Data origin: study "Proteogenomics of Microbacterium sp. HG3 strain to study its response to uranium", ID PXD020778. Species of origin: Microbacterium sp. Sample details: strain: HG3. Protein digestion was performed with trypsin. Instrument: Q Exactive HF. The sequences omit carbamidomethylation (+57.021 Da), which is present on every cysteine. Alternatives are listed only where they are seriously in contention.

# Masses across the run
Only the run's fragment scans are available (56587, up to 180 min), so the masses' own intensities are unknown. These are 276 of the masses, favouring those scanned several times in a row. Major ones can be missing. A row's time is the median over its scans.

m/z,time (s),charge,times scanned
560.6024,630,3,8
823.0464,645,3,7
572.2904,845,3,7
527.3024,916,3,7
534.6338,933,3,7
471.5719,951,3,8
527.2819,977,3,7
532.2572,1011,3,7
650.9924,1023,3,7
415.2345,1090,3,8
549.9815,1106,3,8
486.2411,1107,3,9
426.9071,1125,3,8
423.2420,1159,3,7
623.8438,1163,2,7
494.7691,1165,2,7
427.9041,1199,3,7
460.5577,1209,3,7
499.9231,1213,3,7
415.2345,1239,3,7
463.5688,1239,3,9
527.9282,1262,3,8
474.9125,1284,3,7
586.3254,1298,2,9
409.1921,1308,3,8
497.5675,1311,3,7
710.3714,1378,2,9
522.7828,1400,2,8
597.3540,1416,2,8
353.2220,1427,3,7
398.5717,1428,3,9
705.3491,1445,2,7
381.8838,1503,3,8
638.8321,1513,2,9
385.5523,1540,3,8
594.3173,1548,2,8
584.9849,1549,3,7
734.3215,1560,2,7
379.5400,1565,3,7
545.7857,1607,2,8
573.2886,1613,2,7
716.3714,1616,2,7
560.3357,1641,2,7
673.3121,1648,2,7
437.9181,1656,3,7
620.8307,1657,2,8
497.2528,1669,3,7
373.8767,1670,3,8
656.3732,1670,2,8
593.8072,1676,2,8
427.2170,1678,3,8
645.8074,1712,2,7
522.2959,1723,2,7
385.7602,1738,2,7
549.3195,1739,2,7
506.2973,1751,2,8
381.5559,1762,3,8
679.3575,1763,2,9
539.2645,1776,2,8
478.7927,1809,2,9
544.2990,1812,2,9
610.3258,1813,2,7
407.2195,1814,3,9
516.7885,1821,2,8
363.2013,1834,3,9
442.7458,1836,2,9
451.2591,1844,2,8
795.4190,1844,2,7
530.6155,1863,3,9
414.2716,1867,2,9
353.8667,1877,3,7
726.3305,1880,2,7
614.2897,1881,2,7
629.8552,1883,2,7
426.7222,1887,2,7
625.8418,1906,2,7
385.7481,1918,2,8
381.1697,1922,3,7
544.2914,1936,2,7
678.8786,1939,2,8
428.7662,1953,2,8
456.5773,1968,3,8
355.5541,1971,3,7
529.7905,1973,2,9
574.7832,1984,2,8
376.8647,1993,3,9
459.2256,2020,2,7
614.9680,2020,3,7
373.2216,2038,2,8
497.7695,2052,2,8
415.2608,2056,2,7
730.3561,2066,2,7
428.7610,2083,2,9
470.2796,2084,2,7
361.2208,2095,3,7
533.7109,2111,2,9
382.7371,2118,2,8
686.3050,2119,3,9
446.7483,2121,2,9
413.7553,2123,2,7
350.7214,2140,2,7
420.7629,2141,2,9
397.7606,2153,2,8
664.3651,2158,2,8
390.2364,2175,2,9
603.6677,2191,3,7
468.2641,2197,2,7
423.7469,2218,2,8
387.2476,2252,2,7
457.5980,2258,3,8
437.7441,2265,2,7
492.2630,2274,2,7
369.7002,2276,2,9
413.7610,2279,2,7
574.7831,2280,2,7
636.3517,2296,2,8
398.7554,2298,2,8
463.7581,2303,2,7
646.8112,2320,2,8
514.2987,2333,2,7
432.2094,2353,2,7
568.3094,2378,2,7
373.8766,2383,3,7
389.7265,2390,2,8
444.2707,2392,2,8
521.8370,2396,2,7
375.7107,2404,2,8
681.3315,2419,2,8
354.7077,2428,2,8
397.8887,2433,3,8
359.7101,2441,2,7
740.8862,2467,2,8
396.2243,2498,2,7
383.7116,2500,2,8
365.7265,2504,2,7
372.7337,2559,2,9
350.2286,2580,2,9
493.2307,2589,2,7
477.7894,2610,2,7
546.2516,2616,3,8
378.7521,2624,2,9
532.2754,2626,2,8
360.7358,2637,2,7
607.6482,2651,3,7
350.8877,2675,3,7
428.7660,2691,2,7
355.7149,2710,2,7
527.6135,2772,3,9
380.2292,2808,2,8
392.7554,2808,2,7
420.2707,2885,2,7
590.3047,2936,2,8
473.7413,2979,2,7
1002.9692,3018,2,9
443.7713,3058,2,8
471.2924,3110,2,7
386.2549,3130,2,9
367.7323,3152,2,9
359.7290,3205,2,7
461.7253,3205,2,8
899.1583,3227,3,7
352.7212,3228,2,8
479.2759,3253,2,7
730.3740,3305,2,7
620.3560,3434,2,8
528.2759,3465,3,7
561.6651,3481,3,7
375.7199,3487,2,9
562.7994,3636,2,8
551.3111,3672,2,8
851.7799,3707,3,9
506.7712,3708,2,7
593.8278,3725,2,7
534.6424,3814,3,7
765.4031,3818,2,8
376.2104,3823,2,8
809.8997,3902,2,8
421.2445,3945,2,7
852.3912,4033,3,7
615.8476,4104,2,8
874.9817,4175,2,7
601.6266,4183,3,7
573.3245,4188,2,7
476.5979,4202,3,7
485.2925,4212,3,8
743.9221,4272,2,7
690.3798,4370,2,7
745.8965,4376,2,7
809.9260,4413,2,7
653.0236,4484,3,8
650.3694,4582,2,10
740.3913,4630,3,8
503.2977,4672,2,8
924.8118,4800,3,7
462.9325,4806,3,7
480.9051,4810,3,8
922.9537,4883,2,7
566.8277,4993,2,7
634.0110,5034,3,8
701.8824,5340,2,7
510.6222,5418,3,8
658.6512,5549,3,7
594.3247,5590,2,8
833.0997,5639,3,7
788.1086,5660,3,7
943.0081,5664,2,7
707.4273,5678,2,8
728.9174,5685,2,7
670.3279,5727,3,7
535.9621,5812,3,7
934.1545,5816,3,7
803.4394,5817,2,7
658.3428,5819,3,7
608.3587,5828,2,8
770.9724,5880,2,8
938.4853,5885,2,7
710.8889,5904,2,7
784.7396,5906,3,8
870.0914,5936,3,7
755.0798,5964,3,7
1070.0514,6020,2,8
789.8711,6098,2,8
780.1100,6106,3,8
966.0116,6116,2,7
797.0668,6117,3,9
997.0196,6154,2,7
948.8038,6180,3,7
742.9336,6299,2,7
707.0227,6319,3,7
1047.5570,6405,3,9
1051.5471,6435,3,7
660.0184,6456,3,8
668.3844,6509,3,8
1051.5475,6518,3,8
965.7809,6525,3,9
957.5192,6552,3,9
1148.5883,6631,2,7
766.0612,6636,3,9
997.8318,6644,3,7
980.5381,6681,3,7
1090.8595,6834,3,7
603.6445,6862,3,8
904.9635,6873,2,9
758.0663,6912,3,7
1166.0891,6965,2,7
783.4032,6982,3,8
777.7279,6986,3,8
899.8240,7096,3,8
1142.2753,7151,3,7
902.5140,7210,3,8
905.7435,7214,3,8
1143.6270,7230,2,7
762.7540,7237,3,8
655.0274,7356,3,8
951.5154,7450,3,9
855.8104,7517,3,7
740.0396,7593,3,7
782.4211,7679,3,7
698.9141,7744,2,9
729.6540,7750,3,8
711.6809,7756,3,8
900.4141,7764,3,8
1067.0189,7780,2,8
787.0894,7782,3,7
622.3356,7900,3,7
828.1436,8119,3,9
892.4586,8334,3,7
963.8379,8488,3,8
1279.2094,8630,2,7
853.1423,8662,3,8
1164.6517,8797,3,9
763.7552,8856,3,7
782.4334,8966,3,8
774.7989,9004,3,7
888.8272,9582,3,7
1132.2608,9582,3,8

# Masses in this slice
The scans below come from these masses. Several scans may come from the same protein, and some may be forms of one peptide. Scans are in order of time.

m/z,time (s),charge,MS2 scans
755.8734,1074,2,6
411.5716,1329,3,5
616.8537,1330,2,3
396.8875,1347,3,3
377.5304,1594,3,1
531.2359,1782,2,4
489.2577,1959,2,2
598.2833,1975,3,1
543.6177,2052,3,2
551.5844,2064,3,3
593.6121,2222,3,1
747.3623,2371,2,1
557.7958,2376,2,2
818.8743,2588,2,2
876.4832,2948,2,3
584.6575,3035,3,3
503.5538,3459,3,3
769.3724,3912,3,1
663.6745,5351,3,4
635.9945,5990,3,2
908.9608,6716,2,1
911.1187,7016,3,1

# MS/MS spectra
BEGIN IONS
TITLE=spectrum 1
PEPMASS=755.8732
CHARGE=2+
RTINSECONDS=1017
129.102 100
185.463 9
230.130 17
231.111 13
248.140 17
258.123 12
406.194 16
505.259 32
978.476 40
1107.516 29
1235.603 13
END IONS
Explained peaks: 129.102 = y1-18; 248.140 = a2; 258.123 = b2-18; 406.194 = y4; 505.259 = y5; 978.476 = y10; 1107.516 = y11; 1235.603 = y12
Putative peptide: QFKETTGVDVSGDK, probable, 90%
Source protein: Chaperone protein DnaK (dnaK_2, A0A4Y4B644, Microbacterium maritypicum)

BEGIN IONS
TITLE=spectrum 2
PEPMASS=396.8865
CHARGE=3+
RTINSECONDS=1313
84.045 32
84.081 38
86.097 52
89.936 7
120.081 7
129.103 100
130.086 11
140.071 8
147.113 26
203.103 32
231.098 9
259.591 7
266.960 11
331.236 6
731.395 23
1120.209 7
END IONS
Explained peaks: 84.045 = immonium E-18; 84.081 = immonium K-17; 86.097 = immonium L/I; 129.103 = y1-18; 130.086 = y1-17; 147.113 = y1; 203.103 = a2; 231.098 = b2; 331.236 = y3; 731.395 = y7
Putative peptide: TEVKADVDALK, probable, 90%
Source protein: Chaperone protein DnaK (dnaK_2, A0A4Y4B644, Microbacterium maritypicum)

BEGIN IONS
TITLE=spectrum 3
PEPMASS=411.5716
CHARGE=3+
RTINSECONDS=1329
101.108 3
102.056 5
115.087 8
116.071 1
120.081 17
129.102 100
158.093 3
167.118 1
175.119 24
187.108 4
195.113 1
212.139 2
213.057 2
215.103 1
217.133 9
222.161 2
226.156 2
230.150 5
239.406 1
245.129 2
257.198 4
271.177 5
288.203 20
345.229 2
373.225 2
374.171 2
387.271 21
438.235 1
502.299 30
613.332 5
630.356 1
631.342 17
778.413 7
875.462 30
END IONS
Explained peaks: 101.108 = immonium K; 102.056 = immonium E; 120.081 = immonium F; 158.093 = y1-17; 175.119 = y1; 187.108 = internal-DV-28; 212.139 = b2-18; 215.103 = internal-DV; 217.133 = internal-PF-28; 226.156 = internal-KP; 230.150 = b2; 245.129 = internal-PF; 257.198 = internal-KK; 271.177 = y2-17; 288.203 = y2; 373.225 = internal-KPF; 374.171 = internal-PFE; 387.271 = y3; 438.235 = y7(2+); 502.299 = y4; 613.332 = y5-18; 631.342 = y5; 778.413 = y6; 875.462 = y7
Putative peptide: TKKPFEDVIR, confident, 98%
Source protein: Chaperone protein DnaK (dnaK_2, A0A4Y4B644, Microbacterium maritypicum)

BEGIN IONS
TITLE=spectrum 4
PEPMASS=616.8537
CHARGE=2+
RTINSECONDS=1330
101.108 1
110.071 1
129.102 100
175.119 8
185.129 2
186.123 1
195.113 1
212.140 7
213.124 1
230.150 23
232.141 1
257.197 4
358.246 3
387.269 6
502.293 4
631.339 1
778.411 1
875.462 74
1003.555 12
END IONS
The same neutral mass as scan 3, at another charge and at about the same time. Recurring here: scan 3's b2, y1, y3, y4, y5, y6 and y7.
Explained peaks: 101.108 = immonium K; 175.119 = y1; 212.140 = b2-18; 213.124 = b2-17; 230.150 = b2; 257.197 = internal-KK; 358.246 = b3; 387.269 = y3; 502.293 = y4; 631.339 = y5; 778.411 = y6; 875.462 = y7; 1003.555 = y8
Putative peptide: TKKPFEDVIR, confident, 99%
Source protein: Chaperone protein DnaK (dnaK_2, A0A4Y4B644, Microbacterium maritypicum)

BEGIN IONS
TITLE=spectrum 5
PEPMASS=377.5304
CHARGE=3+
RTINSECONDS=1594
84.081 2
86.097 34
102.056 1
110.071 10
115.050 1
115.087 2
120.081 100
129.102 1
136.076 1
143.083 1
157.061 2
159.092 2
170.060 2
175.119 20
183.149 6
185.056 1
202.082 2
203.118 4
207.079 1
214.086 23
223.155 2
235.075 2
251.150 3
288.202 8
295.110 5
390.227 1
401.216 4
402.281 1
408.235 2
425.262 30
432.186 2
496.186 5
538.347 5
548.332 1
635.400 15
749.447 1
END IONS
Explained peaks: 86.097 = immonium L/I; 110.071 = immonium H; 120.081 = immonium F; 175.119 = y1; 202.082 = internal-SN; 207.079 = internal-M[Oxidation]S-28; 223.155 = internal-IH-28; 235.075 = internal-M[Oxidation]S; 251.150 = internal-IH; 288.202 = y2; 295.110 = b2; 408.235 = y3-17; 425.262 = y3; 432.186 = b4-64; 496.186 = b4; 538.347 = y4; 635.400 = y5; 749.447 = y6
Putative peptide: FM[Oxidation]SNPIHIR, confident, 99%

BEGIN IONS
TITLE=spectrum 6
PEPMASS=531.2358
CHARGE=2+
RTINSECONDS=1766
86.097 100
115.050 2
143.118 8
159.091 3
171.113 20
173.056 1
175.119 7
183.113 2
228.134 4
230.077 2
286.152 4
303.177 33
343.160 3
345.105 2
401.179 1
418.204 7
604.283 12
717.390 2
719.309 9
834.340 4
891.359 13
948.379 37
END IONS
Explained peaks: 86.097 = immonium L/I; 115.050 = internal-GG; 143.118 = a2; 159.091 = immonium W; 171.113 = b2; 173.056 = internal-GD; 175.119 = y1; 228.134 = b3; 230.077 = internal-GGD; 286.152 = y2-17; 303.177 = y2; 343.160 = b4; 345.105 = internal-GGDD; 401.179 = y3-17; 418.204 = y3; 604.283 = y4; 719.309 = y5; 834.340 = y6; 891.359 = y7; 948.379 = y8
Putative peptide: LGGDDWDQR, confident, 99%
Source protein: Chaperone protein DnaK (dnaK_2, A0A4Y4B644, Microbacterium maritypicum)

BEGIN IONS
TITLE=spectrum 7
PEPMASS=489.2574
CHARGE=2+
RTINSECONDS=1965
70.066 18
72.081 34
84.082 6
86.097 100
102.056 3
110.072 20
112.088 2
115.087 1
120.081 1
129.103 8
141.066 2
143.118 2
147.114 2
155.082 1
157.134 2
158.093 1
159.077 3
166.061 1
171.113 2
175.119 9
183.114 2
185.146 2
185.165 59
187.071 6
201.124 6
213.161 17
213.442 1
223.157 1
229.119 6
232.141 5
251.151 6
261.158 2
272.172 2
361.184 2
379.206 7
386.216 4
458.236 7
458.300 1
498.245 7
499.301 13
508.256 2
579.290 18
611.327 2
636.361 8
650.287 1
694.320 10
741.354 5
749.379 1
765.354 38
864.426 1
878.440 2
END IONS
Explained peaks: 72.081 = immonium V; 86.097 = immonium L/I; 102.056 = immonium E; 112.088 = immonium R-17; 120.081 = immonium F; 158.093 = y1-17; 159.077 = internal-AN[Deamidated]-28; 175.119 = y1; 185.165 = a2; 187.071 = internal-AN[Deamidated]; 213.161 = b2; 379.206 = y3; 508.256 = y4; 579.290 = y5; 694.320 = y6; 765.354 = y7; 878.440 = y8
Putative peptide: VIAN[Deamidated]AEGFR, confident, 99%
Source protein: Chaperone protein DnaK (dnaK_2, A0A4Y4B644, Microbacterium maritypicum)

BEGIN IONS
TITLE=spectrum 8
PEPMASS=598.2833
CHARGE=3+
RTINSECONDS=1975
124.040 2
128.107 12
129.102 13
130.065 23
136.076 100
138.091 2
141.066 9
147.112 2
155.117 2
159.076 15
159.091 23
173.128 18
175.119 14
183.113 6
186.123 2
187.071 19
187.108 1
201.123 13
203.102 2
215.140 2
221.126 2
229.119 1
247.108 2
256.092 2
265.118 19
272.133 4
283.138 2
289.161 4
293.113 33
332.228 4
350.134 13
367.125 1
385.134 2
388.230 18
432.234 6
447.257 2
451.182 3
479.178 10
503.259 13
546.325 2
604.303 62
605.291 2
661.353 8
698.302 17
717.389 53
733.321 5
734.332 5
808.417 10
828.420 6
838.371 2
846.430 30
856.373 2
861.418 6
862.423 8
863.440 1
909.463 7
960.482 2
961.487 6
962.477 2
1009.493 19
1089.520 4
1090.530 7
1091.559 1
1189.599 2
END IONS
Explained peaks: 129.102 = y1-18; 147.112 = y1; 159.091 = immonium W; 283.138 = b5-18(2+); 332.228 = y3; 447.257 = y4; 546.325 = y5; 661.353 = y6; 698.302 = b6; 808.417 = y7; 909.463 = y8
Putative peptide: RHMGTDWTFDVDGKK, probable, 90%
Source protein: Chaperone protein DnaK (dnaK_2, A0A4Y4B644, Microbacterium maritypicum)
Probable co-eluting peptide: GEYEITDVNR [z=2] - 175.119 = y1; 187.071 = b2; 289.161 = y2; 350.134 = b3; 388.230 = y3; 479.178 = b4; 503.259 = y4; 604.303 = y5; 717.389 = y6; 846.430 = y7; 1009.493 = y8

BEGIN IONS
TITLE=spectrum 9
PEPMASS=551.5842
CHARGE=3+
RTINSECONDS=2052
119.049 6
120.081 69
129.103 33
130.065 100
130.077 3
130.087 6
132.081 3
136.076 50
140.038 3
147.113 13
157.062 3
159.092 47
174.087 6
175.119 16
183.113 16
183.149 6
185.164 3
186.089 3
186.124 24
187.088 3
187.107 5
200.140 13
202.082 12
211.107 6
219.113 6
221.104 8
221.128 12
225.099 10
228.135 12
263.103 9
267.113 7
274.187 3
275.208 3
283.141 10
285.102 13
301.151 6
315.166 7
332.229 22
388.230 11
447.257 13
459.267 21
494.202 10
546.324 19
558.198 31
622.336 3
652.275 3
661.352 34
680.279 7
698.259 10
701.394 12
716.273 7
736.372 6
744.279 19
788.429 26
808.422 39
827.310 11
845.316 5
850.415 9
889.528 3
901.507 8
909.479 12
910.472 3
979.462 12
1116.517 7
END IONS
Compared with scan 8, this peptide measures about 140.10 Da lighter. Recurring here: scan 8's y1, y3, y4, y5, y6 and y7. Moved by the same mass: scan 8's b6 to 558.198 (b5 here).
Explained peaks: 120.081 = immonium F; 129.103 = y1-18; 130.087 = y1-17; 147.113 = y1; 159.092 = immonium W; 221.104 = b2-64; 275.208 = y2; 285.102 = b2; 301.151 = internal-DGK; 332.229 = y3; 447.257 = y4; 494.202 = b5-64; 546.324 = y5; 558.198 = b5; 661.352 = y6; 680.279 = b6-64; 744.279 = b6; 808.422 = y7; 827.310 = b7-18
Putative peptide: HM[Oxidation]GTDWTFDVDGKK, confident, 99%
Source protein: Chaperone protein DnaK (dnaK_2, A0A4Y4B644, Microbacterium maritypicum)

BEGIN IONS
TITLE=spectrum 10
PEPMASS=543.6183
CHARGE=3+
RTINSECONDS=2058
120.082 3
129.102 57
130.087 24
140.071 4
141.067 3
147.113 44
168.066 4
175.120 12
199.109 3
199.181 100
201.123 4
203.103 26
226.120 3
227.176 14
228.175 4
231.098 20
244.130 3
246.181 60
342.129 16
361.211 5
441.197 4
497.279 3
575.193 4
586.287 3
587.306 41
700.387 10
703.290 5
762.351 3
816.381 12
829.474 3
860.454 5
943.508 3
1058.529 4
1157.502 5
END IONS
Explained peaks: 129.102 = y1-18; 130.087 = y1-17; 147.113 = y1; 199.181 = a2; 203.103 = internal-TE-28; 227.176 = b2; 231.098 = internal-TE; 244.130 = internal-DK; 246.181 = y2; 342.129 = internal-PED; 361.211 = y3; 441.197 = internal-PEDV; 587.306 = y5; 700.387 = y6; 943.508 = y8; 1058.529 = y9
Putative peptide: LITENDDKLPEDVK, confident, 99%
Source protein: Chaperone protein DnaK (dnaK_2, A0A4Y4B644, Microbacterium maritypicum)

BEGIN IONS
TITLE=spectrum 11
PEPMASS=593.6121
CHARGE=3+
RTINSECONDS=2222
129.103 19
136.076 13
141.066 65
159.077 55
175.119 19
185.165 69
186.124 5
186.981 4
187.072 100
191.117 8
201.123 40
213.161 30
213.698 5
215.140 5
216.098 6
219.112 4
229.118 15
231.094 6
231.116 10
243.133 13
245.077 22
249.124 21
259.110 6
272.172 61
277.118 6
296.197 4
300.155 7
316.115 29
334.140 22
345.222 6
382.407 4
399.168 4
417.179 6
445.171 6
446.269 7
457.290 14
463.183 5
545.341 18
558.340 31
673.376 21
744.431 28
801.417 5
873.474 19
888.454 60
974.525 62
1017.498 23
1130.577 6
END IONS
Explained peaks: 159.077 = a2; 175.119 = y1; 186.124 = internal-GK; 187.072 = b2; 191.117 = internal-FA-28; 201.123 = internal-DL-28; 215.140 = internal-LE-28; 216.098 = internal-SQ; 219.112 = internal-FA; 229.118 = internal-DL; 243.133 = internal-LE; 245.077 = internal-DE; 249.124 = internal-EF-28; 259.110 = internal-EF-18; 272.172 = y2; 277.118 = internal-EF; 300.155 = internal-ADL; 316.115 = b3; 334.140 = internal-FAD; 445.171 = b4-18; 457.290 = y4; 463.183 = b4; 558.340 = y5; 801.417 = y7; 888.454 = y8; 1017.498 = y9; 1130.577 = y10
Putative peptide: ADEFADLESQDTGKPR, confident, 99%

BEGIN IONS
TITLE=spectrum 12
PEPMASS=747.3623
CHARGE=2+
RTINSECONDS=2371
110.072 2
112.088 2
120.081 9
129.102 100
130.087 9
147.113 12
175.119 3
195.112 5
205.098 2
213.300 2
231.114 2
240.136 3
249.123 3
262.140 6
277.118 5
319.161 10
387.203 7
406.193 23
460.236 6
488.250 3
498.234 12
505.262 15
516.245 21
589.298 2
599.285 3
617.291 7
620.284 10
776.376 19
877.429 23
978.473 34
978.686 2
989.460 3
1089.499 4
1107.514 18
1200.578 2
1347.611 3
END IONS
Relative to scan 1, this peptide measures about 17.02 Da lighter. Shared peaks include that scan's y4, y5, y10 and y11.
Explained peaks: 120.081 = immonium F; 129.102 = y1-18; 130.087 = y1-17; 147.113 = y1; 231.114 = a2; 262.140 = y2; 319.161 = y3; 387.203 = b3; 406.193 = y4; 488.250 = a4; 498.234 = b4-18; 505.262 = y5; 516.245 = b4; 589.298 = a5; 599.285 = b5-18; 617.291 = b5; 620.284 = y6; 776.376 = y8; 877.429 = y9; 978.473 = y10; 989.460 = b9; 1089.499 = y11-18; 1107.514 = y11; 1347.611 = b13
Putative peptide: [Gln->pyro-Glu]-QFKETTGVDVSGDK, confident, 99%
Source protein: Chaperone protein DnaK (dnaK_2, A0A4Y4B644, Microbacterium maritypicum)

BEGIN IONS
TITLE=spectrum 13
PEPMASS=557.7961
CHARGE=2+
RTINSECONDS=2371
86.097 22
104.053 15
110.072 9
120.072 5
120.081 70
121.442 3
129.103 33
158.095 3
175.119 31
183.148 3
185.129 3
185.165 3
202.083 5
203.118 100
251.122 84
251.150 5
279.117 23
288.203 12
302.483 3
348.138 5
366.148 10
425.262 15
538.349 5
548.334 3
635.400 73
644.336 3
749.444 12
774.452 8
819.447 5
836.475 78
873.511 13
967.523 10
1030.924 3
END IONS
Compared with scan 5, this peptide measures about 15.99 Da lighter. Shared peaks include that scan's y1, y2, y3, y4, y5 and y6. Shifted by that mass: that scan's b2 to 279.117.
Explained peaks: 86.097 = immonium L/I; 104.053 = immonium M; 110.072 = immonium H; 120.081 = immonium F; 158.095 = y1-17; 175.119 = y1; 202.083 = internal-SN; 251.122 = a2; 251.150 = internal-IH; 279.117 = b2; 288.203 = y2; 348.138 = b3-18; 366.148 = b3; 425.262 = y3; 538.349 = y4; 635.400 = y5; 749.444 = y6; 819.447 = y7-17; 836.475 = y7; 967.523 = y8
Putative peptide: FMSNPIHIR, confident, 99%

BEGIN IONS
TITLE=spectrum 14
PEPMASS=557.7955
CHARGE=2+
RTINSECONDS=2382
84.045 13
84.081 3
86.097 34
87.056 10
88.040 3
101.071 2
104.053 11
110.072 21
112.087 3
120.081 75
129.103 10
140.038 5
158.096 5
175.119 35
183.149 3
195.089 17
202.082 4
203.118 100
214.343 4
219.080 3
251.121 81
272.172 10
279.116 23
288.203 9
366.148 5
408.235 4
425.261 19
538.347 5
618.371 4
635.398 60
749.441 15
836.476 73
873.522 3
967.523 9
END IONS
Same precursor as scan 13 and at about the same time. The peaks in common include that scan's b3, y1, y2, y3, y4, y5, y6 and y7.
Explained peaks: 86.097 = immonium L/I; 87.056 = immonium N; 104.053 = immonium M; 110.072 = immonium H; 112.087 = immonium R-17; 120.081 = immonium F; 175.119 = y1; 202.082 = internal-SN; 219.080 = internal-MS; 251.121 = a2; 279.116 = b2; 288.203 = y2; 366.148 = b3; 408.235 = y3-17; 425.261 = y3; 538.347 = y4; 618.371 = y5-17; 635.398 = y5; 749.441 = y6; 836.476 = y7
Putative peptide: FMSNPIHIR, confident, 99%

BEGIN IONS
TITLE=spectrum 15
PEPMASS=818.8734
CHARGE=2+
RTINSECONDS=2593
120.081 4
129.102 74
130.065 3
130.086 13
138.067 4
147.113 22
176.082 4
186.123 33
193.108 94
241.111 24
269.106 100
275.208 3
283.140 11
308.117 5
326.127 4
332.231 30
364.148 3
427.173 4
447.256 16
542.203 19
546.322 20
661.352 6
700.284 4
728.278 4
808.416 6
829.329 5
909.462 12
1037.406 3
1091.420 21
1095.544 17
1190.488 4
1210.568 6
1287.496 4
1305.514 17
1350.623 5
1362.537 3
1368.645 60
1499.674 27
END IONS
Compared with scan 9, the neutral mass is about 16.00 Da lighter. Recurring here: that scan's y1, y2, y3, y4, y5, y6 and y7. Moved by the same mass: scan 9's b2 to 269.106, b5 to 542.203, b6 to 728.278.
Explained peaks: 120.081 = immonium F; 129.102 = y1-18; 130.086 = y1-17; 147.113 = y1; 186.123 = internal-GK; 241.111 = a2; 269.106 = b2; 275.208 = y2; 308.117 = b3-18; 326.127 = b3; 332.231 = y3; 364.148 = internal-TFD; 427.173 = b4; 447.256 = y4; 542.203 = b5; 546.322 = y5; 661.352 = y6; 700.284 = a6; 728.278 = b6; 808.416 = y7; 829.329 = b7; 909.462 = y8; 1091.420 = b9; 1095.544 = y9; 1190.488 = b10; 1210.568 = y10; 1287.496 = b11-18; 1305.514 = b11; 1350.623 = y12-18; 1362.537 = b12; 1368.645 = y12; 1499.674 = y13
Putative peptide: HMGTDWTFDVDGKK, confident, 99%
Source protein: Chaperone protein DnaK (dnaK_2, A0A4Y4B644, Microbacterium maritypicum)

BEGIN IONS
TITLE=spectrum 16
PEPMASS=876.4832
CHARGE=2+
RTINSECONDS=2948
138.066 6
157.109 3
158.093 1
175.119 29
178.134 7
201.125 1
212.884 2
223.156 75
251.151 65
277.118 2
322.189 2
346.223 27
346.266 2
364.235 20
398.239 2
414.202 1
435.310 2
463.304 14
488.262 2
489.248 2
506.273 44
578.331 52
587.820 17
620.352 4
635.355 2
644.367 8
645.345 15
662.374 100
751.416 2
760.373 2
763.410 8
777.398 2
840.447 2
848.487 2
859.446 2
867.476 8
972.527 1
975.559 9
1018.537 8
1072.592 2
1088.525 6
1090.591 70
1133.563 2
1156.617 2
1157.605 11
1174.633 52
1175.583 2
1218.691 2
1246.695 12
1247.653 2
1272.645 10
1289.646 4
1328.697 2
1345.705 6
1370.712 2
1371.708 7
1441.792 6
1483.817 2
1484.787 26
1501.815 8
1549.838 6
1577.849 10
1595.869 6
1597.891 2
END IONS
Explained peaks: 157.109 = y1-18; 158.093 = y1-17; 175.119 = y1; 223.156 = a2; 251.151 = b2; 322.189 = y2; 346.223 = b3-18; 364.235 = b3; 398.239 = internal-GQLV; 414.202 = internal-DGQL; 435.310 = a4; 463.304 = b4; 488.262 = y4-18; 489.248 = y4-17; 506.273 = y4; 578.331 = b5; 587.820 = y10(2+); 635.355 = b6; 644.367 = y5-18; 662.374 = y5; 751.416 = y13(2+); 760.373 = y6-17; 763.410 = b7; 777.398 = y6; 859.446 = y7-17; 867.476 = p-18(2+); 972.527 = y8-17; 975.559 = b9; 1090.591 = b10; 1156.617 = y10-18; 1157.605 = y10-17; 1174.633 = y10; 1218.691 = a11; 1246.695 = b11; 1272.645 = y11-17; 1370.712 = y12-18; 1371.708 = y12-17; 1483.817 = y13-18; 1484.787 = y13-17; 1501.815 = y13; 1577.849 = b14
Putative peptide: HILVDGQLVDRPSFR, confident, 99%
Source protein: 30S ribosomal protein S4 (rpsD, A0ACD4BAF8, Microbacterium maritypicum)

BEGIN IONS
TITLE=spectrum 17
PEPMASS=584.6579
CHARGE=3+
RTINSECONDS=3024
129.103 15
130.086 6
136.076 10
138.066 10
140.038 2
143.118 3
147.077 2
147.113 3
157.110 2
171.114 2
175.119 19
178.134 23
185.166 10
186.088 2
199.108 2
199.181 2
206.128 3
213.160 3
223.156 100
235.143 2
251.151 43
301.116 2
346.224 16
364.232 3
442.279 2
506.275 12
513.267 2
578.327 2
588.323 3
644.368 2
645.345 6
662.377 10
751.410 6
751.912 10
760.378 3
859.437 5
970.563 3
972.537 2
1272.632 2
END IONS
The same neutral mass as scan 16, in a different charge state. The peaks in common include scan 16's b2, b3, b5, y1, y4, y5 and y13(2+).
Explained peaks: 157.110 = y1-18; 175.119 = y1; 185.166 = internal-LV-28; 186.088 = internal-GQ; 213.160 = internal-LV; 223.156 = a2; 251.151 = b2; 301.116 = internal-DGQ; 346.224 = b3-18; 364.232 = b3; 506.275 = y4; 578.327 = b5; 644.368 = y5-18; 645.345 = y11(2+); 662.377 = y5; 751.410 = y13(2+); 751.912 = y13(2+) isotope; 760.378 = y6-17; 859.437 = y7-17; 972.537 = y8-17; 1272.632 = y11-17
Putative peptide: HILVDGQLVDRPSFR, confident, 99%
Source protein: 30S ribosomal protein S4 (rpsD, A0ACD4BAF8, Microbacterium maritypicum)

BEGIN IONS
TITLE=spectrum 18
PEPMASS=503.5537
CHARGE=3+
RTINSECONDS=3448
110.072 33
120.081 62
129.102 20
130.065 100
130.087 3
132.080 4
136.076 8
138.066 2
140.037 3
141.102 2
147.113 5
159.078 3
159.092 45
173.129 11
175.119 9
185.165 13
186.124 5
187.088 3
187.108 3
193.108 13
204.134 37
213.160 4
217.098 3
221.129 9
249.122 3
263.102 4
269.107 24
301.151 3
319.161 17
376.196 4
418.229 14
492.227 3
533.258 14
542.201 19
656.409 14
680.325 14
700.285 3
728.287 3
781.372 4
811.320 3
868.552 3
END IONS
Compared with scan 15, the neutral mass is about 128.09 Da lighter. The peaks in common include that scan's b2, b5, b6 and y1. Shifted by that mass: that scan's y3 to 204.134 (y2 here), y4 to 319.161 (y3 here), y5 to 418.229 (y4 here), y6 to 533.258 (y5 here), y7 to 680.325 (y6 here).
Explained peaks: 110.072 = immonium H; 120.081 = immonium F; 129.102 = y1-18; 130.087 = y1-17; 147.113 = y1; 159.078 = internal-GT; 159.092 = immonium W; 186.124 = y2-18; 187.108 = y2-17; 204.134 = y2; 221.129 = internal-TF-28; 249.122 = internal-TF; 263.102 = internal-FD; 269.107 = b2; 301.151 = y3-18; 319.161 = y3; 418.229 = y4; 533.258 = y5; 542.201 = b5; 680.325 = y6; 700.285 = a6; 728.287 = b6; 781.372 = y7; 811.320 = b7-18
Putative peptide: HMGTDWTFDVDGK, confident, 99%
Source protein: Chaperone protein DnaK (dnaK_2, A0A4Y4B644, Microbacterium maritypicum)

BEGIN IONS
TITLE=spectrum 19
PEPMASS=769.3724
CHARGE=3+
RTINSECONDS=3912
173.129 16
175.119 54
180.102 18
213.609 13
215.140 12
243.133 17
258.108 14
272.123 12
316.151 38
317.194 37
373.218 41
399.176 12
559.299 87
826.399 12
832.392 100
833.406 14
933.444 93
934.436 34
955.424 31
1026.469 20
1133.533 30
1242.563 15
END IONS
Explained peaks: 175.119 = y1; 215.140 = internal-IT; 272.123 = internal-AAE; 373.218 = y3; 559.299 = y4; 826.399 = b8; 832.392 = y7; 933.444 = y8; 955.424 = b9; 1026.469 = b10; 1242.563 = b12-18
Putative peptide: IM[Oxidation]QSHAAAEAFSITGTDWPTR, probable, 90%

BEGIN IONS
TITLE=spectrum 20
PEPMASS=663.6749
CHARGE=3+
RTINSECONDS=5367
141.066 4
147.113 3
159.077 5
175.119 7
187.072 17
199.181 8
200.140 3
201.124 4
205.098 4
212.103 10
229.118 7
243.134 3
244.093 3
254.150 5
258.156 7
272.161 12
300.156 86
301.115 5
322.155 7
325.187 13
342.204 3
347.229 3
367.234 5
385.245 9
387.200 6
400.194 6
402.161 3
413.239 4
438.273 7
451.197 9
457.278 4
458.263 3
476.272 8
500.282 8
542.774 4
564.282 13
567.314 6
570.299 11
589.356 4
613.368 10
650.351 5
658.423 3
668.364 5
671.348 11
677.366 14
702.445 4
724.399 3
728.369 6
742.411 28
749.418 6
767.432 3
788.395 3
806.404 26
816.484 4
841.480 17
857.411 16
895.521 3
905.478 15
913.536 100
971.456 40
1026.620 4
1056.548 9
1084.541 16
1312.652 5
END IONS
Explained peaks: 175.119 = y1; 254.150 = internal-GLT-18; 258.156 = y2-64; 272.161 = internal-GLT; 301.115 = internal-QDG; 322.155 = y2; 342.204 = internal-LVE; 387.200 = y3-64; 400.194 = b3; 402.161 = internal-TGEN; 451.197 = y3; 500.282 = y4-64; 542.774 = b10(2+); 564.282 = y4; 570.299 = b5; 613.368 = y5-64; 671.348 = b6; 677.366 = y5; 728.369 = b7; 742.411 = y6-64; 788.395 = y6-18; 806.404 = y6; 841.480 = y7-64; 857.411 = b8; 905.478 = y7; 971.456 = b9; 1056.548 = a10; 1084.541 = b10; 1312.652 = b12
Putative peptide: RQDGLTGENLVELLEM[Oxidation]R, confident, 99%
Source protein: 30S ribosomal protein S4 (rpsD, A0ACD4BAF8, Microbacterium maritypicum)

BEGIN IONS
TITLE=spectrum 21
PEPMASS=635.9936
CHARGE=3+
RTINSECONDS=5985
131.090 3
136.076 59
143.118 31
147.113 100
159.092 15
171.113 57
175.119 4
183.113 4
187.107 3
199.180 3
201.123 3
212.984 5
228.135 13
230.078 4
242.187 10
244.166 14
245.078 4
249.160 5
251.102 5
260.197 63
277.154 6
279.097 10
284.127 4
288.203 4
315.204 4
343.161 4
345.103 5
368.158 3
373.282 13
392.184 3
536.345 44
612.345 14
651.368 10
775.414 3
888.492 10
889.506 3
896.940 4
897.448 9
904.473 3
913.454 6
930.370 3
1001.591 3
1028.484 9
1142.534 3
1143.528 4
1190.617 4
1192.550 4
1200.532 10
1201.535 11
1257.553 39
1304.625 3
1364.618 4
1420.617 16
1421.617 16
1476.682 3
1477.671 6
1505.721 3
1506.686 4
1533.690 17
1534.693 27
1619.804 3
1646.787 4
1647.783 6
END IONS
Against scan 6, this peptide measures about 844.50 Da heavier. Recurring here: that scan's b2, b3 and b4.
Explained peaks: 136.076 = immonium Y; 143.118 = a2; 147.113 = y1; 159.092 = immonium W; 171.113 = b2; 228.135 = b3; 230.078 = internal-GGD; 242.187 = y2-18; 249.160 = internal-YL-28; 251.102 = internal-DY-28; 260.197 = y2; 277.154 = internal-YL; 279.097 = internal-DY; 343.161 = b4; 345.103 = internal-GGDD; 373.282 = y3; 392.184 = internal-DYL; 536.345 = y4; 651.368 = y5; 896.940 = y15(2+); 1533.690 = b13; 1534.693 = b13 isotope; 1646.787 = b14; 1647.783 = b14 isotope
Putative peptide: LGGDDWDQRLVDYLIK, confident, 99%
Source protein: Chaperone protein DnaK (dnaK_2, A0A4Y4B644, Microbacterium maritypicum)

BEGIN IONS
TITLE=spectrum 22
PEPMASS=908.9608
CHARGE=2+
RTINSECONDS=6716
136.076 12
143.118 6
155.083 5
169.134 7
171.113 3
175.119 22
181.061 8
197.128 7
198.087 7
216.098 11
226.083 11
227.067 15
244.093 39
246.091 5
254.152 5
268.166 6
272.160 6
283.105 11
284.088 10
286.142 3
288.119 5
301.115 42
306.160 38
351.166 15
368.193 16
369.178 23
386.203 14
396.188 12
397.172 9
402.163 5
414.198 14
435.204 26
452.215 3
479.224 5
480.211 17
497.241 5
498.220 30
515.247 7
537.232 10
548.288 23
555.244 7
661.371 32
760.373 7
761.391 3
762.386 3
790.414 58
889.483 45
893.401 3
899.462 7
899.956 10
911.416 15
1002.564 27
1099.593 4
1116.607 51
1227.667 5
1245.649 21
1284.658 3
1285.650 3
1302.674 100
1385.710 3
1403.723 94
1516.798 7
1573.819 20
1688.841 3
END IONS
Explained peaks: 143.118 = internal-GL-28; 171.113 = internal-GL; 175.119 = y1; 216.098 = a2; 226.083 = b2-18; 227.067 = b2-17; 244.093 = b2; 254.152 = internal-GLT-18; 272.160 = internal-GLT; 283.105 = b3-18; 284.088 = b3-17; 286.142 = internal-DGL; 288.119 = internal-TGE; 301.115 = b3; 306.160 = y2; 386.203 = a4; 396.188 = b4-18; 397.172 = b4-17; 402.163 = internal-TGEN; 414.198 = b4; 435.204 = y3; 497.241 = b5-18; 498.220 = b5-17; 515.247 = b5; 548.288 = y4; 555.244 = b6-17; 661.371 = y5; 790.414 = y6; 889.483 = y7; 899.956 = p-18(2+); 911.416 = b9-17; 1002.564 = y8; 1099.593 = y9-17; 1116.607 = y9; 1245.649 = y10; 1284.658 = y11-18; 1285.650 = y11-17; 1302.674 = y11; 1385.710 = y12-18; 1403.723 = y12; 1516.798 = y13; 1573.819 = y14; 1688.841 = y15
Putative peptide: QDGLTGENLVELLEMR, confident, 99%
Source protein: 30S ribosomal protein S4 (rpsD, A0ACD4BAF8, Microbacterium maritypicum)

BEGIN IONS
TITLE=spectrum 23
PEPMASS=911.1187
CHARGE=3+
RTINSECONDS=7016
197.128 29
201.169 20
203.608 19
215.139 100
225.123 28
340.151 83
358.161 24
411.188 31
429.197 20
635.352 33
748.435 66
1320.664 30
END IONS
Explained peaks: 215.139 = a2; 225.123 = b2-18; 340.151 = b3-18; 358.161 = b3; 411.188 = b4-18; 429.197 = b4; 635.352 = y5; 748.435 = y6; 1320.664 = y12
Putative peptide: ELDALFDELDLHGDATIDLPYVTR, possible, 60%; something else, possible, 40%
Source protein: Class I SAM-dependent methyltransferase (NMQ05_12040, A0ACD4B2N2, Microbacterium maritypicum), if the peptide is right

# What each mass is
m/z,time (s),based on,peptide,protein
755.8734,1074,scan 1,QFKETTGVDVSGDK,Chaperone protein DnaK (A0A4Y4B644)
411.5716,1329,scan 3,TKKPFEDVIR,Chaperone protein DnaK (A0A4Y4B644)
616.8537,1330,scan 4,TKKPFEDVIR,Chaperone protein DnaK (A0A4Y4B644)
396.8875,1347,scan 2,TEVKADVDALK,Chaperone protein DnaK (A0A4Y4B644)
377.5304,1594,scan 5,FM[Oxidation]SNPIHIR,-
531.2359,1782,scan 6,LGGDDWDQR,Chaperone protein DnaK (A0A4Y4B644)
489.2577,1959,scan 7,VIAN[Deamidated]AEGFR,Chaperone protein DnaK (A0A4Y4B644)
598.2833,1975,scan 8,RHMGTDWTFDVDGKK,Chaperone protein DnaK (A0A4Y4B644)
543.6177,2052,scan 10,LITENDDKLPEDVK,Chaperone protein DnaK (A0A4Y4B644)
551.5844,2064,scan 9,HM[Oxidation]GTDWTFDVDGKK,Chaperone protein DnaK (A0A4Y4B644)
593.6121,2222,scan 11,ADEFADLESQDTGKPR,-
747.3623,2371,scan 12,[Gln->pyro-Glu]-QFKETTGVDVSGDK,Chaperone protein DnaK (A0A4Y4B644)
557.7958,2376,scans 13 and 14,FMSNPIHIR,-
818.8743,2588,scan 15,HMGTDWTFDVDGKK,Chaperone protein DnaK (A0A4Y4B644)
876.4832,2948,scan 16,HILVDGQLVDRPSFR,rpsD
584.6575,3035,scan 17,HILVDGQLVDRPSFR,rpsD
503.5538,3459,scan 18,HMGTDWTFDVDGK,Chaperone protein DnaK (A0A4Y4B644)
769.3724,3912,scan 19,IM[Oxidation]QSHAAAEAFSITGTDWPTR,-
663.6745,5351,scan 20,RQDGLTGENLVELLEM[Oxidation]R,rpsD
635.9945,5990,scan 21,LGGDDWDQRLVDYLIK,Chaperone protein DnaK (A0A4Y4B644)
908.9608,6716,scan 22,QDGLTGENLVELLEMR,rpsD
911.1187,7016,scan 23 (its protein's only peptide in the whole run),ELDALFDELDLHGDATIDLPYVTR (uncertain),"Class I SAM-dependent methyltransferase (A0ACD4B2N2), if the peptide is right (rests on one peptide)"

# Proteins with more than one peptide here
- Scans 1, 2, 3, 4, 6, 7, 8, 9, 10, 12, 15, 18 and 21: 10 peptides of Chaperone protein DnaK (dnaK_2, A0A4Y4B644, Microbacterium maritypicum). These scans cover residues 26-34, 71-85, 203-232, 292-301 and 525-549 of its 621 residues.
- Scans 16, 17, 20 and 22: 3 peptides of 30S ribosomal protein S4 (rpsD, A0ACD4BAF8, Microbacterium maritypicum). These scans cover residues 80-96 and 121-135 of its 209 residues.